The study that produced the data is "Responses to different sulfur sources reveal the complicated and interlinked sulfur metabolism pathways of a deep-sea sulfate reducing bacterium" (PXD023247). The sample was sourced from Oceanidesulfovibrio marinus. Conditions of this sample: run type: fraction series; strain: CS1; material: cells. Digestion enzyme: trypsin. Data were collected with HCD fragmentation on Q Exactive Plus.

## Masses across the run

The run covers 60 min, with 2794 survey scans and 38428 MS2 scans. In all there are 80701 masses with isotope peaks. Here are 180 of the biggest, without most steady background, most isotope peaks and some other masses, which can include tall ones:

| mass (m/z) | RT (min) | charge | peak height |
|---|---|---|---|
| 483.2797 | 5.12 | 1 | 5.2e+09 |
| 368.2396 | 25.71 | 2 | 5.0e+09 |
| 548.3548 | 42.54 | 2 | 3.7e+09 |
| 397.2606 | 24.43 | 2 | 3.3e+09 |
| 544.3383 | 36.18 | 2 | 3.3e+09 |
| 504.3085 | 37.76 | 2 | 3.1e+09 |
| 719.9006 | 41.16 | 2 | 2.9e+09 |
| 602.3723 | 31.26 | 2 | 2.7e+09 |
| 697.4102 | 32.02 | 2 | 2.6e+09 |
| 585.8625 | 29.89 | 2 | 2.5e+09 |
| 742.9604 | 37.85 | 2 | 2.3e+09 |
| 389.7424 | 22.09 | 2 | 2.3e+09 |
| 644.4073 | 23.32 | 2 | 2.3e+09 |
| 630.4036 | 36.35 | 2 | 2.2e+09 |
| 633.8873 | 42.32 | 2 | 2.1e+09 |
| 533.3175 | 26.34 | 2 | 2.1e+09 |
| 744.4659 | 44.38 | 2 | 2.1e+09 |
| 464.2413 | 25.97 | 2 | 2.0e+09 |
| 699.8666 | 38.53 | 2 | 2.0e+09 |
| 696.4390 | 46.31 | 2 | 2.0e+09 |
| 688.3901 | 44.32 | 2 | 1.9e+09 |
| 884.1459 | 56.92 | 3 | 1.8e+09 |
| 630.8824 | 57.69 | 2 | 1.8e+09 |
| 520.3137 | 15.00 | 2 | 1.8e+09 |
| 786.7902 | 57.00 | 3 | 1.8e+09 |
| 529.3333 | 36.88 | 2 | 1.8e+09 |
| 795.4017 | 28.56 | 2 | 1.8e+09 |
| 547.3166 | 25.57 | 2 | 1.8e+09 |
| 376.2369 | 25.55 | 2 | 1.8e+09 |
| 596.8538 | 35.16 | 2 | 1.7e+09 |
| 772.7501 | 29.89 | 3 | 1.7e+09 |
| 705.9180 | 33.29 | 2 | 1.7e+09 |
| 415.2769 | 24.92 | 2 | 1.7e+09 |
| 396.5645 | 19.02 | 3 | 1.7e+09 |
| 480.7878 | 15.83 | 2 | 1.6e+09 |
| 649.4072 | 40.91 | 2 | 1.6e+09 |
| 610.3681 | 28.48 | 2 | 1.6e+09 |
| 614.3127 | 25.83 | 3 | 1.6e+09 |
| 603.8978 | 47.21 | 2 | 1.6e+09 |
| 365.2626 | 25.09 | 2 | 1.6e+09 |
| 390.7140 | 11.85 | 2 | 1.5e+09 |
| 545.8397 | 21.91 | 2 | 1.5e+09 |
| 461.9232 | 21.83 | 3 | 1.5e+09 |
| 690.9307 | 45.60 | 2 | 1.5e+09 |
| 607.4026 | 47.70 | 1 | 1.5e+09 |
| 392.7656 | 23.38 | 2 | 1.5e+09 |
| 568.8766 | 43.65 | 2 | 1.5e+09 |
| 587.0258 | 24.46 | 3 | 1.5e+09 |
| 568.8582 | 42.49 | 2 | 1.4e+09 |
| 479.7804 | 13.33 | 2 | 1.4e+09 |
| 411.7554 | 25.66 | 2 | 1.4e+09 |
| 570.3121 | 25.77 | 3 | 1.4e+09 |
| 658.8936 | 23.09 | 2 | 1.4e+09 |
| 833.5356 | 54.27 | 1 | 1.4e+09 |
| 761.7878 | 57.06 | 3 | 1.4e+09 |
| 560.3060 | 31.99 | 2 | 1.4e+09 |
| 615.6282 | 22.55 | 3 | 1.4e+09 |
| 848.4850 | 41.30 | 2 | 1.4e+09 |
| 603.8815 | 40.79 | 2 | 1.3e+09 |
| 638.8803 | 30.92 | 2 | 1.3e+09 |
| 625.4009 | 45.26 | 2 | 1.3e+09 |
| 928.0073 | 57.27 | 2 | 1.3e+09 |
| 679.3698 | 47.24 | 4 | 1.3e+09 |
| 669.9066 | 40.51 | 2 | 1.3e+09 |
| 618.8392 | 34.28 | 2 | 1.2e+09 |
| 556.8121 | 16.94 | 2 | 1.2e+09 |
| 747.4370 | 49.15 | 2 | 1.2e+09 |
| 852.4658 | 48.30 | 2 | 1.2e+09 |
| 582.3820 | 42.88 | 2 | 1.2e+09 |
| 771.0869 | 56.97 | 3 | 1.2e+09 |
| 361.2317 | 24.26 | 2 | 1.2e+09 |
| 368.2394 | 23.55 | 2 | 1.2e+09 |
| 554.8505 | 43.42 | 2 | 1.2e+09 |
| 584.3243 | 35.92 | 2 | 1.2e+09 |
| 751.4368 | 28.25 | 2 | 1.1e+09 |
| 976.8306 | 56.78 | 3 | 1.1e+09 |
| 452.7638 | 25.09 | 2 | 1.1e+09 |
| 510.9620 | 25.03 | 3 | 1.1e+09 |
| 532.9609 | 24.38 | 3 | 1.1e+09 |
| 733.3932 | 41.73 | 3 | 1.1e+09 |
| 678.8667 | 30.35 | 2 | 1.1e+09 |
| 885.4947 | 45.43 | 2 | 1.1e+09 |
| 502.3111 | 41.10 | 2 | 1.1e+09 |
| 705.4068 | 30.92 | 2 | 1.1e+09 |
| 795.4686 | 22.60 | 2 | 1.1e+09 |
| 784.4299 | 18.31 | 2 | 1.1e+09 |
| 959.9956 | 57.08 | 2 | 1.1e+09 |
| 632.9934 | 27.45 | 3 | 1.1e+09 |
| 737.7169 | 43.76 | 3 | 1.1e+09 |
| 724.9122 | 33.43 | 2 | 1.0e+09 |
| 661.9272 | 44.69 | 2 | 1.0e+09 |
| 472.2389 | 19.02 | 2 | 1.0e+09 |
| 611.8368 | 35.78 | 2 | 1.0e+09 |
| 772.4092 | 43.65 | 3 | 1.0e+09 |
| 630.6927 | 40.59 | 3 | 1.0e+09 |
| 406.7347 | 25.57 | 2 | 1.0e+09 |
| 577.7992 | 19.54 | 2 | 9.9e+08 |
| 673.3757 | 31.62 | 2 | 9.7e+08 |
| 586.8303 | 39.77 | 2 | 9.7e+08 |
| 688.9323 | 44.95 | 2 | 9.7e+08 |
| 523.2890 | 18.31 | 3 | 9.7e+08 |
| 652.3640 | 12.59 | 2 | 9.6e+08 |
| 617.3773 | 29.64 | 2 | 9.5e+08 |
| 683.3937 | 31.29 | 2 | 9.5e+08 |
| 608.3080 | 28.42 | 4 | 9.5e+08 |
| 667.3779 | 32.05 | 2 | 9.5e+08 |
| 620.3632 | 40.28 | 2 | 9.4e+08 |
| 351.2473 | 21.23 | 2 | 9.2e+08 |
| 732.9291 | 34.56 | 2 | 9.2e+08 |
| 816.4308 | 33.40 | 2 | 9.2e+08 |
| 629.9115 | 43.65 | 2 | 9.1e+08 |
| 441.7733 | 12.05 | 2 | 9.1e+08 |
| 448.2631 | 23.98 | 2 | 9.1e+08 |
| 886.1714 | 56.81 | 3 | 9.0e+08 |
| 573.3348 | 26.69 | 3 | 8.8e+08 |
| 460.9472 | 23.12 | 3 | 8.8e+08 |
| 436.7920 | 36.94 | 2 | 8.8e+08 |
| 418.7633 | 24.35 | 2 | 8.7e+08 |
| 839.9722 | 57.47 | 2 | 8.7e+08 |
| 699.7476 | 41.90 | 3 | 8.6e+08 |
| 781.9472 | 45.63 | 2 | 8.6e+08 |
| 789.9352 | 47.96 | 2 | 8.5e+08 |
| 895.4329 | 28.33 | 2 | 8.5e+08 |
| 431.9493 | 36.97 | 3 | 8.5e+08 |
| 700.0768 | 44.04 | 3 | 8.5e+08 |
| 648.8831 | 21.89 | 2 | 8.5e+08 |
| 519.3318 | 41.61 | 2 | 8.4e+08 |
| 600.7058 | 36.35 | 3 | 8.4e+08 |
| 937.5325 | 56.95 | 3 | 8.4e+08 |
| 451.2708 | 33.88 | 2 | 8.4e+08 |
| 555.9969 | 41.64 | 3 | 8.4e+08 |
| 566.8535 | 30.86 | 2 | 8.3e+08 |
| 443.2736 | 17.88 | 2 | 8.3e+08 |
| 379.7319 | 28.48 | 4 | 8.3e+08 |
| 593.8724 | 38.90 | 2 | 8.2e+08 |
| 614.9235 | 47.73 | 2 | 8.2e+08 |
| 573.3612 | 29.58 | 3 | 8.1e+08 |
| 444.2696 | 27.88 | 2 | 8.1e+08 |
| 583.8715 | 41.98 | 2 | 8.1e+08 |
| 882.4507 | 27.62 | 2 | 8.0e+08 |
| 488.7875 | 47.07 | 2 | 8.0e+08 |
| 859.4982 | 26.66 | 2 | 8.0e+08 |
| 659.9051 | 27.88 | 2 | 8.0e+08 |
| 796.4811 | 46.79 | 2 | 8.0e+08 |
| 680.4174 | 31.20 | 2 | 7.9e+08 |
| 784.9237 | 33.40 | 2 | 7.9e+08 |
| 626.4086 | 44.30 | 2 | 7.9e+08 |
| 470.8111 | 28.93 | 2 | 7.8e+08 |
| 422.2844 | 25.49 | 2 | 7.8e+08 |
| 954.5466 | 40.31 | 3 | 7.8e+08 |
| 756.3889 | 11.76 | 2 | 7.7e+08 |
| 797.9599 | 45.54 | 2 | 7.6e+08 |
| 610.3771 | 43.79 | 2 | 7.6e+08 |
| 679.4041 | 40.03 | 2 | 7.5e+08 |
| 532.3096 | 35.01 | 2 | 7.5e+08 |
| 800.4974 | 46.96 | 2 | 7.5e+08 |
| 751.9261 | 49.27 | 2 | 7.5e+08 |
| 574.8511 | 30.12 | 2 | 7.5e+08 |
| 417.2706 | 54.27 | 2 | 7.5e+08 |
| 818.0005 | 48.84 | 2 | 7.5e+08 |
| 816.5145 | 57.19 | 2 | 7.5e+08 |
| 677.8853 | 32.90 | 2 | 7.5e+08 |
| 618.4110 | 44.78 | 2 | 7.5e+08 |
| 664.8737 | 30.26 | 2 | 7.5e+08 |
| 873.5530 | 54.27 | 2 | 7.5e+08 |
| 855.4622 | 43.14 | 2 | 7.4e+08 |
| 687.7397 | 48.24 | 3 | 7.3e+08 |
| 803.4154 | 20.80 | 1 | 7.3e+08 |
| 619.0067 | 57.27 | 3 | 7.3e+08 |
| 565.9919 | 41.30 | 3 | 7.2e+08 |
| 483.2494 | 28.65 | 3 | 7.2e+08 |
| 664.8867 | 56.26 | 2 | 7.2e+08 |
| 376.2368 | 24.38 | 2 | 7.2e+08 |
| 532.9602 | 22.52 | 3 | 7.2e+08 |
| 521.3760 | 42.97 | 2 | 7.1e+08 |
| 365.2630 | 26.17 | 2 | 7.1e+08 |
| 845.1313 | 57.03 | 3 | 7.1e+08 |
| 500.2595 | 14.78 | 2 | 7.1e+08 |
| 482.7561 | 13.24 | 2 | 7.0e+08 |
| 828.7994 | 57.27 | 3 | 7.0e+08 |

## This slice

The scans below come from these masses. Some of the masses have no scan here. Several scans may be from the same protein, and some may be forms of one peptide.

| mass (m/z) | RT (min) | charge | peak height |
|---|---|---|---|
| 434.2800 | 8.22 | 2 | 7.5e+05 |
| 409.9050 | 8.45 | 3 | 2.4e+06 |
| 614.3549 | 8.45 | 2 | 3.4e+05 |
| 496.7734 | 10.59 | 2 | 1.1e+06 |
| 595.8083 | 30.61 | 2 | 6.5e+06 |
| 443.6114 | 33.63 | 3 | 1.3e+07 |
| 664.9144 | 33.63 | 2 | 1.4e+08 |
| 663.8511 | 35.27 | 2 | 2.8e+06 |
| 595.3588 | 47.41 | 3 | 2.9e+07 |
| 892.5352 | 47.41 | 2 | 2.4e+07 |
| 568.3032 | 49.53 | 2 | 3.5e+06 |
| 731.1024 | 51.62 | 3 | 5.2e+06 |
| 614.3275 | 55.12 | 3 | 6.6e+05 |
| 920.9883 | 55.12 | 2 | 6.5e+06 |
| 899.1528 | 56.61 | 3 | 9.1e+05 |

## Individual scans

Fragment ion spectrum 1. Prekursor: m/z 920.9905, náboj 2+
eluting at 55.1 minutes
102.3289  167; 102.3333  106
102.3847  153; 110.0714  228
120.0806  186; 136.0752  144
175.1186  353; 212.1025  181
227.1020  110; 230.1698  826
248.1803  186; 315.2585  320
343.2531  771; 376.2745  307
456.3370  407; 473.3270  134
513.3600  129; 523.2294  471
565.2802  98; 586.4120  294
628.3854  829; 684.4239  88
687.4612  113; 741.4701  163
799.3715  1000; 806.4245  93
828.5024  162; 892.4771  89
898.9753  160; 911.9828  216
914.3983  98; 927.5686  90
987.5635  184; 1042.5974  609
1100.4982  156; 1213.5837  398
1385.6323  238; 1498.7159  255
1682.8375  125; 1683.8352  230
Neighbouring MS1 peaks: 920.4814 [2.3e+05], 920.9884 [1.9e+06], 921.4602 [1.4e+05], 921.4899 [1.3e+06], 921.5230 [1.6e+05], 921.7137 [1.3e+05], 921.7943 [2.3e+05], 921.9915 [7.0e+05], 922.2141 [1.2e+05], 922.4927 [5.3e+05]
Ions assigned:
  175.1186 y1
  799.3715 y6
  914.3983 y7
  1100.4982 y9
  1213.5837 y10
  1385.6323 y12
  1498.7159 y13
  343.2531 b1
  456.3370 b2
  513.3600 b3
  628.3854 b4
  741.4701 b5
  828.5024 b6
  927.5686 b7
  1042.5974 b8
  523.2294 y3-17
  315.2585 a1
  911.9828 parent-18^2+
  120.0806 imm(F)
  230.1698 intact tag
Ranked matches: {"(tmt)-LLGDLSVDTGTW(diox)FR": "fairly confident"}
Source protein: succinate dehydrogenase (DQK91_21635, A0A6P1ZE78)

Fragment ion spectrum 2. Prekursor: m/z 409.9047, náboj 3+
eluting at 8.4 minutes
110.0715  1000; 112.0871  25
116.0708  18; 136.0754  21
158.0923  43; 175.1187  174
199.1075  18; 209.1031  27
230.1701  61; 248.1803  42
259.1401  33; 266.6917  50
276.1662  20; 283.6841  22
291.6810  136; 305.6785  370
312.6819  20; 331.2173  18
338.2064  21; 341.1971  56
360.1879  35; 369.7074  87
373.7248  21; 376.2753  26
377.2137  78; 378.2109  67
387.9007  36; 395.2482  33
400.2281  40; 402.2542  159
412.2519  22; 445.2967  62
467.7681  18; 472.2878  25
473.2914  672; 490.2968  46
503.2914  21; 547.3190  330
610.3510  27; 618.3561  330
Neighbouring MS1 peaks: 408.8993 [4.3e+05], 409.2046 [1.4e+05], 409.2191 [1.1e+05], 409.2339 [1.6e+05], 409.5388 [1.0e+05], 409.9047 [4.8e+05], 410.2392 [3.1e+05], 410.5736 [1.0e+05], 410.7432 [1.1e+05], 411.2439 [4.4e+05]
Ions assigned:
  175.1187 y1
  276.1662 y2
  377.2137 y3
  490.2968 y4
  547.3190 y5
  618.3561 y6
  378.2109 y7^2+
  331.2173 b1
  402.2542 b2
  473.2914 b3
  610.3510 b4
  305.6785 b4^2+
  341.1971 b5^2+
  369.7074 b6^2+
  158.0923 y1-17
  259.1401 y2-17
  360.1879 y3-17
  472.2878 y4-18
  467.7681 b8-18^2+
  445.2967 a3
  209.1031 int(AH)
  110.0715 imm(H)
  112.0871 imm(R-17)
  230.1701 intact tag
Ranked matches: {"(tmt)-TAAHAGITTR": "confident"}
Source protein: Sigma-54-dependent Fis family transcriptional regulator (E8L03_12210, A0ABX6NNP3)

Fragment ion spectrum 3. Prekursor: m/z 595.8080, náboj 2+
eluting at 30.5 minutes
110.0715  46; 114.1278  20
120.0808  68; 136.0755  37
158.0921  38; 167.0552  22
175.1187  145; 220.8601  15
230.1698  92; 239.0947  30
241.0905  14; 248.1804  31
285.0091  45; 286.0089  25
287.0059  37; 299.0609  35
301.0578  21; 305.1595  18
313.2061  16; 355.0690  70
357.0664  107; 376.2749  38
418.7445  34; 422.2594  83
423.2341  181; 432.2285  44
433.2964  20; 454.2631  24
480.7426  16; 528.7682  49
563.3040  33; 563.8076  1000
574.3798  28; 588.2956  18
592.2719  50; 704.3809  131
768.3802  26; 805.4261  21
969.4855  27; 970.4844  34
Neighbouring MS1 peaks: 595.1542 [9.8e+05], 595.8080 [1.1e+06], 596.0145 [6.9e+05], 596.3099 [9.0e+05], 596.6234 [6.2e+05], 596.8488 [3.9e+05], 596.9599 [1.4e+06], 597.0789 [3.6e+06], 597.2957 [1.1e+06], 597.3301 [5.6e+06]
Ions assigned:
  175.1187 y1
  423.2341 y3
  768.3802 b4
  158.0921 y1-17
  305.1595 y2-17
  704.3809 b4-64
  805.4261 b5-64
  563.8076 parent-64^2+
  120.0808 imm(F)
  136.0755 imm(Y)
  230.1698 intact tag
Ranked matches: {"(tmt)-M(ox)YLDTFR": "fairly confident"}
Source protein: Mandelate racemase/muconate lactonizing enzyme family protein (E8L03_20610, A0ABX6NKR6)

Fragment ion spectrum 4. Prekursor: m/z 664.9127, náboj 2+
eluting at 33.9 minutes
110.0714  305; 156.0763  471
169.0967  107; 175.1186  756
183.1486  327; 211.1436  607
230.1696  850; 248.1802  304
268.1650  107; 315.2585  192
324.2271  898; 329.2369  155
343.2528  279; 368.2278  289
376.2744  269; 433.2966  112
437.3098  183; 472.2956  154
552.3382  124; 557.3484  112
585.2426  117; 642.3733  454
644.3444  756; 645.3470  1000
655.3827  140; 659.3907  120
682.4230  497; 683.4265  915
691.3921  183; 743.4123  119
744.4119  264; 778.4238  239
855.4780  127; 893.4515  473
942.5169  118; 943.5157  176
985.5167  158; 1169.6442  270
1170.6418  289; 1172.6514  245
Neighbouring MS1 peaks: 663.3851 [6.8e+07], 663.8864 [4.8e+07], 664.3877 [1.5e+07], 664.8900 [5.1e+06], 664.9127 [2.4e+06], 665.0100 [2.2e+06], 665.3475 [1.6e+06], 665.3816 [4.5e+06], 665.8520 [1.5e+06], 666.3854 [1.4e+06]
Ions assigned:
  376.2744 y1
  659.3907 y4
  329.2369 b1
  557.3484 b3
  642.3733 y4-17
  230.1696 intact tag
Ranked matches: {"(tmt)-VVELGPEK(tmt)": "fairly confident"}
Source protein: YicC family protein (E8L03_19070, A0ABX6NNZ7)

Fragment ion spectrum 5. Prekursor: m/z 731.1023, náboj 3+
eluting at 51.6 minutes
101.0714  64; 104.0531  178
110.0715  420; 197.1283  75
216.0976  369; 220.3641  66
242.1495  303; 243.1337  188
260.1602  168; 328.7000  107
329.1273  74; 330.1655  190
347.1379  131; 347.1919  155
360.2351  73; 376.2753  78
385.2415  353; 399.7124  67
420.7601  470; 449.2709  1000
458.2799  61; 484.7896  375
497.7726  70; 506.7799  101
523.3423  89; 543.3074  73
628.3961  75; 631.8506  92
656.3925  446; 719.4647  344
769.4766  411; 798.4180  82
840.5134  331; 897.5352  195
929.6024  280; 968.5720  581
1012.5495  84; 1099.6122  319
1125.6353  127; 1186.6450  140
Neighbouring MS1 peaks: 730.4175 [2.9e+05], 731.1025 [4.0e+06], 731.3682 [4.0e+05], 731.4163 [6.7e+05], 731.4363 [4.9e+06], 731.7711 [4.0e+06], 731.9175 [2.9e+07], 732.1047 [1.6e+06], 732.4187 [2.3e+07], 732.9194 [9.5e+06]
Ions assigned:
  376.2753 y1
  523.3423 y2
  719.4647 y4
  360.2351 y4^2+
  929.6024 y6
  458.2799 b2
  798.4180 b5
  1012.5495 b7
  1125.6353 b8
  631.8506 b9^2+
  110.0715 imm(H)
Ranked matches: {"(tmt)-DLPNEITLHPLPVFK(tmt)": "confident"}
Source protein: succinate dehydrogenase (DQK91_21635, A0A6P1ZE78)

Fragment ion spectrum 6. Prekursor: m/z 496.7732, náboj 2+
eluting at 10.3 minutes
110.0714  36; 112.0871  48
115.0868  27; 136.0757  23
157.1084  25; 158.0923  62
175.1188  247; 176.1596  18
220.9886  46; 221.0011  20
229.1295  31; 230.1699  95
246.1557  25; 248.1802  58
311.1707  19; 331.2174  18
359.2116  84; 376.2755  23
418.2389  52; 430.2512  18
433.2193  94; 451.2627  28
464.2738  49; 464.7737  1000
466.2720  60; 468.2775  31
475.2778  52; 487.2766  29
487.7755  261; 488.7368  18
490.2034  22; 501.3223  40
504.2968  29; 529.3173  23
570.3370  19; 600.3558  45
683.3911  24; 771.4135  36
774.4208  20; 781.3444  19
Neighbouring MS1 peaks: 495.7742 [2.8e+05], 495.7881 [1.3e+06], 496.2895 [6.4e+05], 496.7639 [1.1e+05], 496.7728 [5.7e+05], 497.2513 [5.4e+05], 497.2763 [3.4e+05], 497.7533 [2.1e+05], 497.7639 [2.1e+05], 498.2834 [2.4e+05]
Ions assigned:
  175.1188 y1
  246.1557 y2
  359.2116 b1
  430.2512 b2
  529.3173 b3
  600.3558 b4
  157.1084 y1-18
  158.0923 y1-17
  229.1295 y2-17
  570.3370 y6-64
  683.3911 b5-64
  331.2174 a1
  501.3223 a3
  464.7737 parent-64^2+
  112.0871 imm(R-17)
  230.1699 intact tag
Ranked matches: {"(tmt)-EAVAM(ox)AR": "fairly confident"}
Source protein: Mandelate racemase/muconate lactonizing enzyme family protein (E8L03_20610, A0ABX6NKR6)

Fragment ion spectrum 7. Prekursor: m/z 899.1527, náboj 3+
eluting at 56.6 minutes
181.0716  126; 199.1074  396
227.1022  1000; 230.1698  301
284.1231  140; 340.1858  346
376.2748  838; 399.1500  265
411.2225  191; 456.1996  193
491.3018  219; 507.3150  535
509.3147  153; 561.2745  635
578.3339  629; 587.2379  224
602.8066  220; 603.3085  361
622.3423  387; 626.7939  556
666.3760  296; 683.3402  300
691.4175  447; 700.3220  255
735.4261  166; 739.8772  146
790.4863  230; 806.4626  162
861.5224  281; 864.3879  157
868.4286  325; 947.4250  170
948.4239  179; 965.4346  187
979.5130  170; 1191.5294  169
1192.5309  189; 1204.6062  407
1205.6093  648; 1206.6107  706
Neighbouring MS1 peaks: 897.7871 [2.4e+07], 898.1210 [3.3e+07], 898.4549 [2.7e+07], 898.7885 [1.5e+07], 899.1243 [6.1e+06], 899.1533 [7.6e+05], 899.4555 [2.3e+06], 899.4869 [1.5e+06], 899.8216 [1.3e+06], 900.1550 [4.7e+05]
Ions assigned:
  376.2748 y1
  491.3018 y2
  578.3339 y3
  691.4175 y4
  790.4863 y5
  861.5224 y6
  666.3760 b4
  561.2745 b8^2+
  626.7939 b9^2+
  683.3402 b10^2+
  739.8772 b11^2+
  868.4286 b13^2+
  284.1231 int(APD)
  230.1698 intact tag
Ranked matches: {"(tmt)-HDLAPDENMLLQEVAVLSDK(tmt)": "confident"}
Source protein: YicC family protein (E8L03_19070, A0ABX6NNZ7)

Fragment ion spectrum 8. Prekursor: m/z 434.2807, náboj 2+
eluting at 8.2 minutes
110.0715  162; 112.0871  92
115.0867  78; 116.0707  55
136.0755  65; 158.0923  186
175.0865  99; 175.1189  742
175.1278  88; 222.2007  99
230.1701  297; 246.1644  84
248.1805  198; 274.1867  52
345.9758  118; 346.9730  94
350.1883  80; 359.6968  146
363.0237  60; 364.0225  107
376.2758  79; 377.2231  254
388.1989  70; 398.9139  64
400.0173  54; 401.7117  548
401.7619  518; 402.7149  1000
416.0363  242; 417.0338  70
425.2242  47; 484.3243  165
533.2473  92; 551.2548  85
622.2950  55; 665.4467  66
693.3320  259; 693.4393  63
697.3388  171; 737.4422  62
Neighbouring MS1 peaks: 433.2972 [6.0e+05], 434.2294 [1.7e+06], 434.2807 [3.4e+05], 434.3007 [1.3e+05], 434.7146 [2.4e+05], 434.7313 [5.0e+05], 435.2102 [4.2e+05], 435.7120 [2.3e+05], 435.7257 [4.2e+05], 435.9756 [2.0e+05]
Ions assigned:
  175.1189 y1
  274.1867 y2
  484.3243 y4
  693.4393 b6
  158.0923 y1-17
  737.4422 y6-17
  665.4467 a6
  112.0871 imm(R-17)
Ranked matches: {"LNRPLVR": "fairly confident"}
Source protein: YicC family protein (E8L03_19070, A0ABX6NNZ7)

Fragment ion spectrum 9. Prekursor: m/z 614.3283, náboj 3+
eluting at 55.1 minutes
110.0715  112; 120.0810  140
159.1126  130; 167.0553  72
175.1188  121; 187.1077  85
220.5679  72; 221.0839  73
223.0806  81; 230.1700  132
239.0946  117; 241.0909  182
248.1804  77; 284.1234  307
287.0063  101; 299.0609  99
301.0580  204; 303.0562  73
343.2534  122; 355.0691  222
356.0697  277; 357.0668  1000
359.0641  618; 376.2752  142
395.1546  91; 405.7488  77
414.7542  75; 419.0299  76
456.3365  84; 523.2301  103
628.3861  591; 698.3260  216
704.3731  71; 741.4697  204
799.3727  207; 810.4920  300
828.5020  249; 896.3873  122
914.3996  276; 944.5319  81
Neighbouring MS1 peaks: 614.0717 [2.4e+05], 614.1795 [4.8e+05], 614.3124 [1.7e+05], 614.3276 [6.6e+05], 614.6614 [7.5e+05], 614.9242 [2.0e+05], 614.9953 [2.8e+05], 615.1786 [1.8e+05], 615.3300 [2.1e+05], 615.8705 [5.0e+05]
The same neutral mass as scan 1, in a different charge state and at about the same time. The peaks in common include that scan's b1, b2, b4, b5, b6, y1, y6 and y7.
Ions assigned:
  175.1188 y1
  698.3260 y5
  799.3727 y6
  914.3996 y7
  343.2534 b1
  456.3365 b2
  628.3861 b4
  741.4697 b5
  828.5020 b6
  523.2301 y3-17
  896.3873 y7-18
  810.4920 b6-18
  120.0810 imm(F)
  230.1700 intact tag
Ranked matches: {"(tmt)-LLGDLSVDTGTW(diox)FR": "fairly confident"}
Source protein: succinate dehydrogenase (DQK91_21635, A0A6P1ZE78)

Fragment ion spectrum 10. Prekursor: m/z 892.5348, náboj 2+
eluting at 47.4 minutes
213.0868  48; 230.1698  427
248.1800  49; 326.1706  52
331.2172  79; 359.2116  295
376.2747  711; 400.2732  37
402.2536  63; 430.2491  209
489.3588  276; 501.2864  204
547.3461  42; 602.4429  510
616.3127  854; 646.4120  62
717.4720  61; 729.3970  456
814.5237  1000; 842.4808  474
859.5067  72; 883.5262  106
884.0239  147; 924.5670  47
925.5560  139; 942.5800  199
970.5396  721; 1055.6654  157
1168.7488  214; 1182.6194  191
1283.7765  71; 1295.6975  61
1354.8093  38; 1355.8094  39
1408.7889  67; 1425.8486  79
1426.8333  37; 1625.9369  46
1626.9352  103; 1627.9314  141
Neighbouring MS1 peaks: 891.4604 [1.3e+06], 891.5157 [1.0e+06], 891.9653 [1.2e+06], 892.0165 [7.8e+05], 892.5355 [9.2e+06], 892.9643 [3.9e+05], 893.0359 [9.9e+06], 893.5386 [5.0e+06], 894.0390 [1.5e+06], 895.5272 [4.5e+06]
Ions assigned:
  376.2747 y1
  489.3588 y2
  602.4429 y3
  717.4720 y4
  814.5237 y5
  942.5800 y6
  1055.6654 y7
  1168.7488 y8
  1283.7765 y9
  1354.8093 y10
  1425.8486 y11
  359.2116 b1
  430.2491 b2
  501.2864 b3
  616.3127 b4
  729.3970 b5
  842.4808 b6
  970.5396 b7
  1182.6194 b9
  1295.6975 b10
  1408.7889 b11
  924.5670 y6-18
  925.5560 y6-17
  331.2172 a1
  402.2536 a2
  883.5262 parent-18^2+
  884.0239 parent-17^2+
  213.0868 int(PD)
  326.1706 int(PDI)
  230.1698 intact tag
  1355.8094 y10 iso1
Ranked matches: {"(tmt)-EAADLLQPDIIK(tmt)": "confident"}
Source protein: Mandelate racemase/muconate lactonizing enzyme family protein (E8L03_20610, A0ABX6NKR6)

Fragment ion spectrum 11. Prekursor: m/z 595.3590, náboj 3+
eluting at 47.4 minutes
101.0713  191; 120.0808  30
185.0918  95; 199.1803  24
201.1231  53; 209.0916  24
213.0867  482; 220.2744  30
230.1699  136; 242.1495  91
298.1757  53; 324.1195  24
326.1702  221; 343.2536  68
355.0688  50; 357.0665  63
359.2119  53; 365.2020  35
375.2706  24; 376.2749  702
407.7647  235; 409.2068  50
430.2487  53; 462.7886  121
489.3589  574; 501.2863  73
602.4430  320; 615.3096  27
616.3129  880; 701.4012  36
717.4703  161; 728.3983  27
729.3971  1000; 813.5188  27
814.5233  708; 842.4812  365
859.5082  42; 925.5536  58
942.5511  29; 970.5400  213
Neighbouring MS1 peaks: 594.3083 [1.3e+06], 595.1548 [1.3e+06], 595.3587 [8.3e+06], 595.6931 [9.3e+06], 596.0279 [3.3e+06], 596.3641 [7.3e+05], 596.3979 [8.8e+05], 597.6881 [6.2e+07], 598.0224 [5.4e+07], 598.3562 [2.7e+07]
The same neutral mass as scan 10, in a different charge state and at about the same time. The peaks in common include scan 10's b5, b6, b7, y1, y2, y3, y4 and y5.
Ions assigned:
  376.2749 y1
  489.3589 y2
  602.4430 y3
  717.4703 y4
  814.5233 y5
  407.7647 y5^2+
  359.2119 b1
  430.2487 b2
  501.2863 b3
  616.3129 b4
  729.3971 b5
  842.4812 b6
  970.5400 b7
  925.5536 y6-17
  462.7886 y6-18^2+
  701.4012 a5
  185.0918 int(PD-28)
  213.0867 int(PD)
  242.1495 int(LQ)
  326.1702 int(PDI)
  101.0713 imm(Q)
  230.1699 intact tag
Ranked matches: {"(tmt)-EAADLLQPDIIK(tmt)": "confident"}
Source protein: Mandelate racemase/muconate lactonizing enzyme family protein (E8L03_20610, A0ABX6NKR6)

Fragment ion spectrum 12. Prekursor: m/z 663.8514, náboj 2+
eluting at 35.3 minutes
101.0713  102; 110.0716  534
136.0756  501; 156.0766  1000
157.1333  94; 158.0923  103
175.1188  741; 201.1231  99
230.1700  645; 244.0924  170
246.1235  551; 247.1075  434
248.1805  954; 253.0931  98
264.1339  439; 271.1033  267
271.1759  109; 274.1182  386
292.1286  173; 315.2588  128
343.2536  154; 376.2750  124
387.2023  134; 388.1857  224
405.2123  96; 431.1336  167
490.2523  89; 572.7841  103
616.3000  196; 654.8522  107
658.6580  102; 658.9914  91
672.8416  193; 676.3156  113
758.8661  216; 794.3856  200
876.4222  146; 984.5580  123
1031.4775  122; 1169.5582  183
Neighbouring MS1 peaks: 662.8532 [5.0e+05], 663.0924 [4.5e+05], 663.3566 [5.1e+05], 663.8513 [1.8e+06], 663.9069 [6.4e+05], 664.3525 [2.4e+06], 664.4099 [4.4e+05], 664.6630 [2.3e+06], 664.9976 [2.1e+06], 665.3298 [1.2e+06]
Ions assigned:
  175.1188 y1
  490.2523 b2
  676.3156 b4
  876.4222 b6
  158.0923 y1-17
  271.1759 y2-17
  654.8522 parent-18^2+
  136.0756 imm(Y)
  230.1700 intact tag
Ranked matches: {"(tmt)-MEGELSYLR": "confident"}
Source protein: Sigma-54-dependent Fis family transcriptional regulator (E8L03_12210, A0ABX6NNP3)

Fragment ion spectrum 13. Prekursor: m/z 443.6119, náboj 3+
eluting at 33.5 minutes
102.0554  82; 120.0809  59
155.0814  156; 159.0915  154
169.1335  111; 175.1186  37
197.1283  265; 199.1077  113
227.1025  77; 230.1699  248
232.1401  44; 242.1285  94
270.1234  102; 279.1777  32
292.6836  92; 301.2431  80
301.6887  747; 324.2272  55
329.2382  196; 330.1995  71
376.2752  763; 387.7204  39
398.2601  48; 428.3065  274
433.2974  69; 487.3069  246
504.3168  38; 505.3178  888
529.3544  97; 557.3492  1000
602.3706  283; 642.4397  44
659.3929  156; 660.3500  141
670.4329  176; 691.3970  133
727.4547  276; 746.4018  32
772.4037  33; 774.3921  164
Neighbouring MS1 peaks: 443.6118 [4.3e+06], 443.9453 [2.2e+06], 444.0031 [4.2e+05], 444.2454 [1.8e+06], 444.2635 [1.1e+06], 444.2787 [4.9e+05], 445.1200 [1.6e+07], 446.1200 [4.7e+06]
Same neutral mass as scan 4, in a different charge state and at about the same time. Shared peaks include scan 4's b1, b3, y1 and y4.
Ions assigned:
  376.2752 y1
  505.3178 y2
  602.3706 y3
  301.6887 y3^2+
  659.3929 y4
  330.1995 y4^2+
  329.2382 b1
  428.3065 b2
  557.3492 b3
  670.4329 b4
  727.4547 b5
  487.3069 y2-18
  292.6836 y3-18^2+
  301.2431 a1
  529.3544 a3
  642.4397 a4
  155.0814 int(GP)
  199.1077 int(PE-28)
  227.1025 int(PE)
  102.0554 imm(E)
  230.1699 intact tag
Ranked matches: {"(tmt)-VVELGPEK(tmt)": "confident"}
Source protein: YicC family protein (E8L03_19070, A0ABX6NNZ7)

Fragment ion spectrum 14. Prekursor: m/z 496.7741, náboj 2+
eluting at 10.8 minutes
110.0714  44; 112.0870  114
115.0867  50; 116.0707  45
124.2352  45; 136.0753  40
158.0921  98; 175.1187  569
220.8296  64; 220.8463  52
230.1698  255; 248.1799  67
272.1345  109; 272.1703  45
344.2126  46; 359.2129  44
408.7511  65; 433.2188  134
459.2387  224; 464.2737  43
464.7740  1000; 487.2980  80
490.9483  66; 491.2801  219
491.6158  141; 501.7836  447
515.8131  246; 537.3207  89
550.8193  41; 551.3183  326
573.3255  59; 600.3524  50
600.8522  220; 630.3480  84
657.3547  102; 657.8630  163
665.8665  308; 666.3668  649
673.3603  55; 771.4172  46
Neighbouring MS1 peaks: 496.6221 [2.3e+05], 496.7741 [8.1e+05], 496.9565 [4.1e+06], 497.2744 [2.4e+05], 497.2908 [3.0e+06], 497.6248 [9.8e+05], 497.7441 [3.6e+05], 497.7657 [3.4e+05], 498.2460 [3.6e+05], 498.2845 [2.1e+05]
The same precursor as scan 6. Recurring here: scan 6's b1, b4 and y1.
Ions assigned:
  175.1187 y1
  359.2129 b1
  600.3524 b4
  158.0921 y1-17
  464.7740 parent-64^2+
  112.0870 imm(R-17)
  230.1698 intact tag
Ranked matches: {"(tmt)-EAVAM(ox)AR": "tentative"}
Source protein: Mandelate racemase/muconate lactonizing enzyme family protein (E8L03_20610, A0ABX6NKR6), if the peptide is right

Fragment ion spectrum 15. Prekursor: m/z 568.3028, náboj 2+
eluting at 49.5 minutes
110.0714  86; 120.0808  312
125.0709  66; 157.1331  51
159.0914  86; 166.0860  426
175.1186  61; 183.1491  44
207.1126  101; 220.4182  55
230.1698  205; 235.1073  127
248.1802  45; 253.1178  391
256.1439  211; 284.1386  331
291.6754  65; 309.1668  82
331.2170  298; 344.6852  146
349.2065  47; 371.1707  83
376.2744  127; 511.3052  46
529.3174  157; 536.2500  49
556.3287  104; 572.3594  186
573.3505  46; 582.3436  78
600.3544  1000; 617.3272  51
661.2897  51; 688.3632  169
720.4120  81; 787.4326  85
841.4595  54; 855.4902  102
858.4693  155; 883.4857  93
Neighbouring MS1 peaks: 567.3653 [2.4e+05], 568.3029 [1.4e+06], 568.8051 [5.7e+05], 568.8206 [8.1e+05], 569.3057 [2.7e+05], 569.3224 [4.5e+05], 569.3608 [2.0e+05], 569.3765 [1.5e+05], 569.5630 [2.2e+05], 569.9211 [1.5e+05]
Ions assigned:
  166.0860 y1
  253.1178 y2
  536.2500 y4
  331.2170 b1
  529.3174 b3
  600.3544 b4
  883.4857 b6
  235.1073 y2-18
  511.3052 b3-18
  582.3436 b4-18
  572.3594 a4
  855.4902 a6
  256.1439 int(PW-28)
  284.1386 int(PW)
  371.1707 int(PWS)
  120.0808 imm(F)
  159.0914 imm(W)
  230.1698 intact tag
Ranked matches: {"(tmt)-TPTAPWSF": "fairly confident"}
Source protein: RluA family pseudouridine synthase (E8L03_15200, A0ABX6NJ81)

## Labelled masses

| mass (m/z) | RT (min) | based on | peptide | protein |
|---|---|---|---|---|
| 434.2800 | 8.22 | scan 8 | LNRPLVR | YicC family protein (A0ABX6NNZ7) |
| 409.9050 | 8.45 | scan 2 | (tmt)-TAAHAGITTR | Sigma-54-dependent Fis family transcriptional regulator (A0ABX6NNP3) |
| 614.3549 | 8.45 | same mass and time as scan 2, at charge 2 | (tmt)-TAAHAGITTR | Sigma-54-dependent Fis family transcriptional regulator (A0ABX6NNP3) |
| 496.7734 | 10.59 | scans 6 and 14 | (tmt)-EAVAM(ox)AR | Mandelate racemase/muconate lactonizing enzyme family protein (A0ABX6NKR6) |
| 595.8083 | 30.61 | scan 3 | (tmt)-M(ox)YLDTFR | Mandelate racemase/muconate lactonizing enzyme family protein (A0ABX6NKR6) |
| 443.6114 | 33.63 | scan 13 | (tmt)-VVELGPEK(tmt) | YicC family protein (A0ABX6NNZ7) |
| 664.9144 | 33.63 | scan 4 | (tmt)-VVELGPEK(tmt) | YicC family protein (A0ABX6NNZ7) |
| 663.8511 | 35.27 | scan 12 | (tmt)-MEGELSYLR | Sigma-54-dependent Fis family transcriptional regulator (A0ABX6NNP3) |
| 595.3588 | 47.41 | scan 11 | (tmt)-EAADLLQPDIIK(tmt) | Mandelate racemase/muconate lactonizing enzyme family protein (A0ABX6NKR6) |
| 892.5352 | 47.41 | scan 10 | (tmt)-EAADLLQPDIIK(tmt) | Mandelate racemase/muconate lactonizing enzyme family protein (A0ABX6NKR6) |
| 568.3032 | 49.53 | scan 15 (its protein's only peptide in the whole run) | (tmt)-TPTAPWSF | RluA family pseudouridine synthase (A0ABX6NJ81) (rests on one peptide) |
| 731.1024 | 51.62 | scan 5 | (tmt)-DLPNEITLHPLPVFK(tmt) | succinate dehydrogenase (A0A6P1ZE78) |
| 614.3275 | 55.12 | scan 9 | (tmt)-LLGDLSVDTGTW(diox)FR | succinate dehydrogenase (A0A6P1ZE78) |
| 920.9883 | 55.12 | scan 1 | (tmt)-LLGDLSVDTGTW(diox)FR | succinate dehydrogenase (A0A6P1ZE78) |
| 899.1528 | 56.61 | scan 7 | (tmt)-HDLAPDENMLLQEVAVLSDK(tmt) | YicC family protein (A0ABX6NNZ7) |

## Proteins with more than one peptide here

- Scans 1, 5 and 9: 2 peptides of succinate dehydrogenase (DQK91_21635, A0A6P1ZE78). These scans cover residues 83-111 of its 262 residues.
- Scans 2 and 12: 2 peptides of Sigma-54-dependent Fis family transcriptional regulator (E8L03_12210, A0ABX6NNP3). These scans cover residues 135-143 and 451-460 of its 477 residues.
- Scans 3, 6, 10 and 11: 3 peptides of Mandelate racemase/muconate lactonizing enzyme family protein (E8L03_20610, A0ABX6NKR6). These scans cover residues 85-91, 198-204 and 257-268 of its 363 residues. Scan 14 may belong here too.
- Scans 4, 7, 8 and 13: 3 peptides of YicC family protein (E8L03_19070, A0ABX6NNZ7). These scans cover residues 84-90, 180-187 and 202-221 of its 297 residues.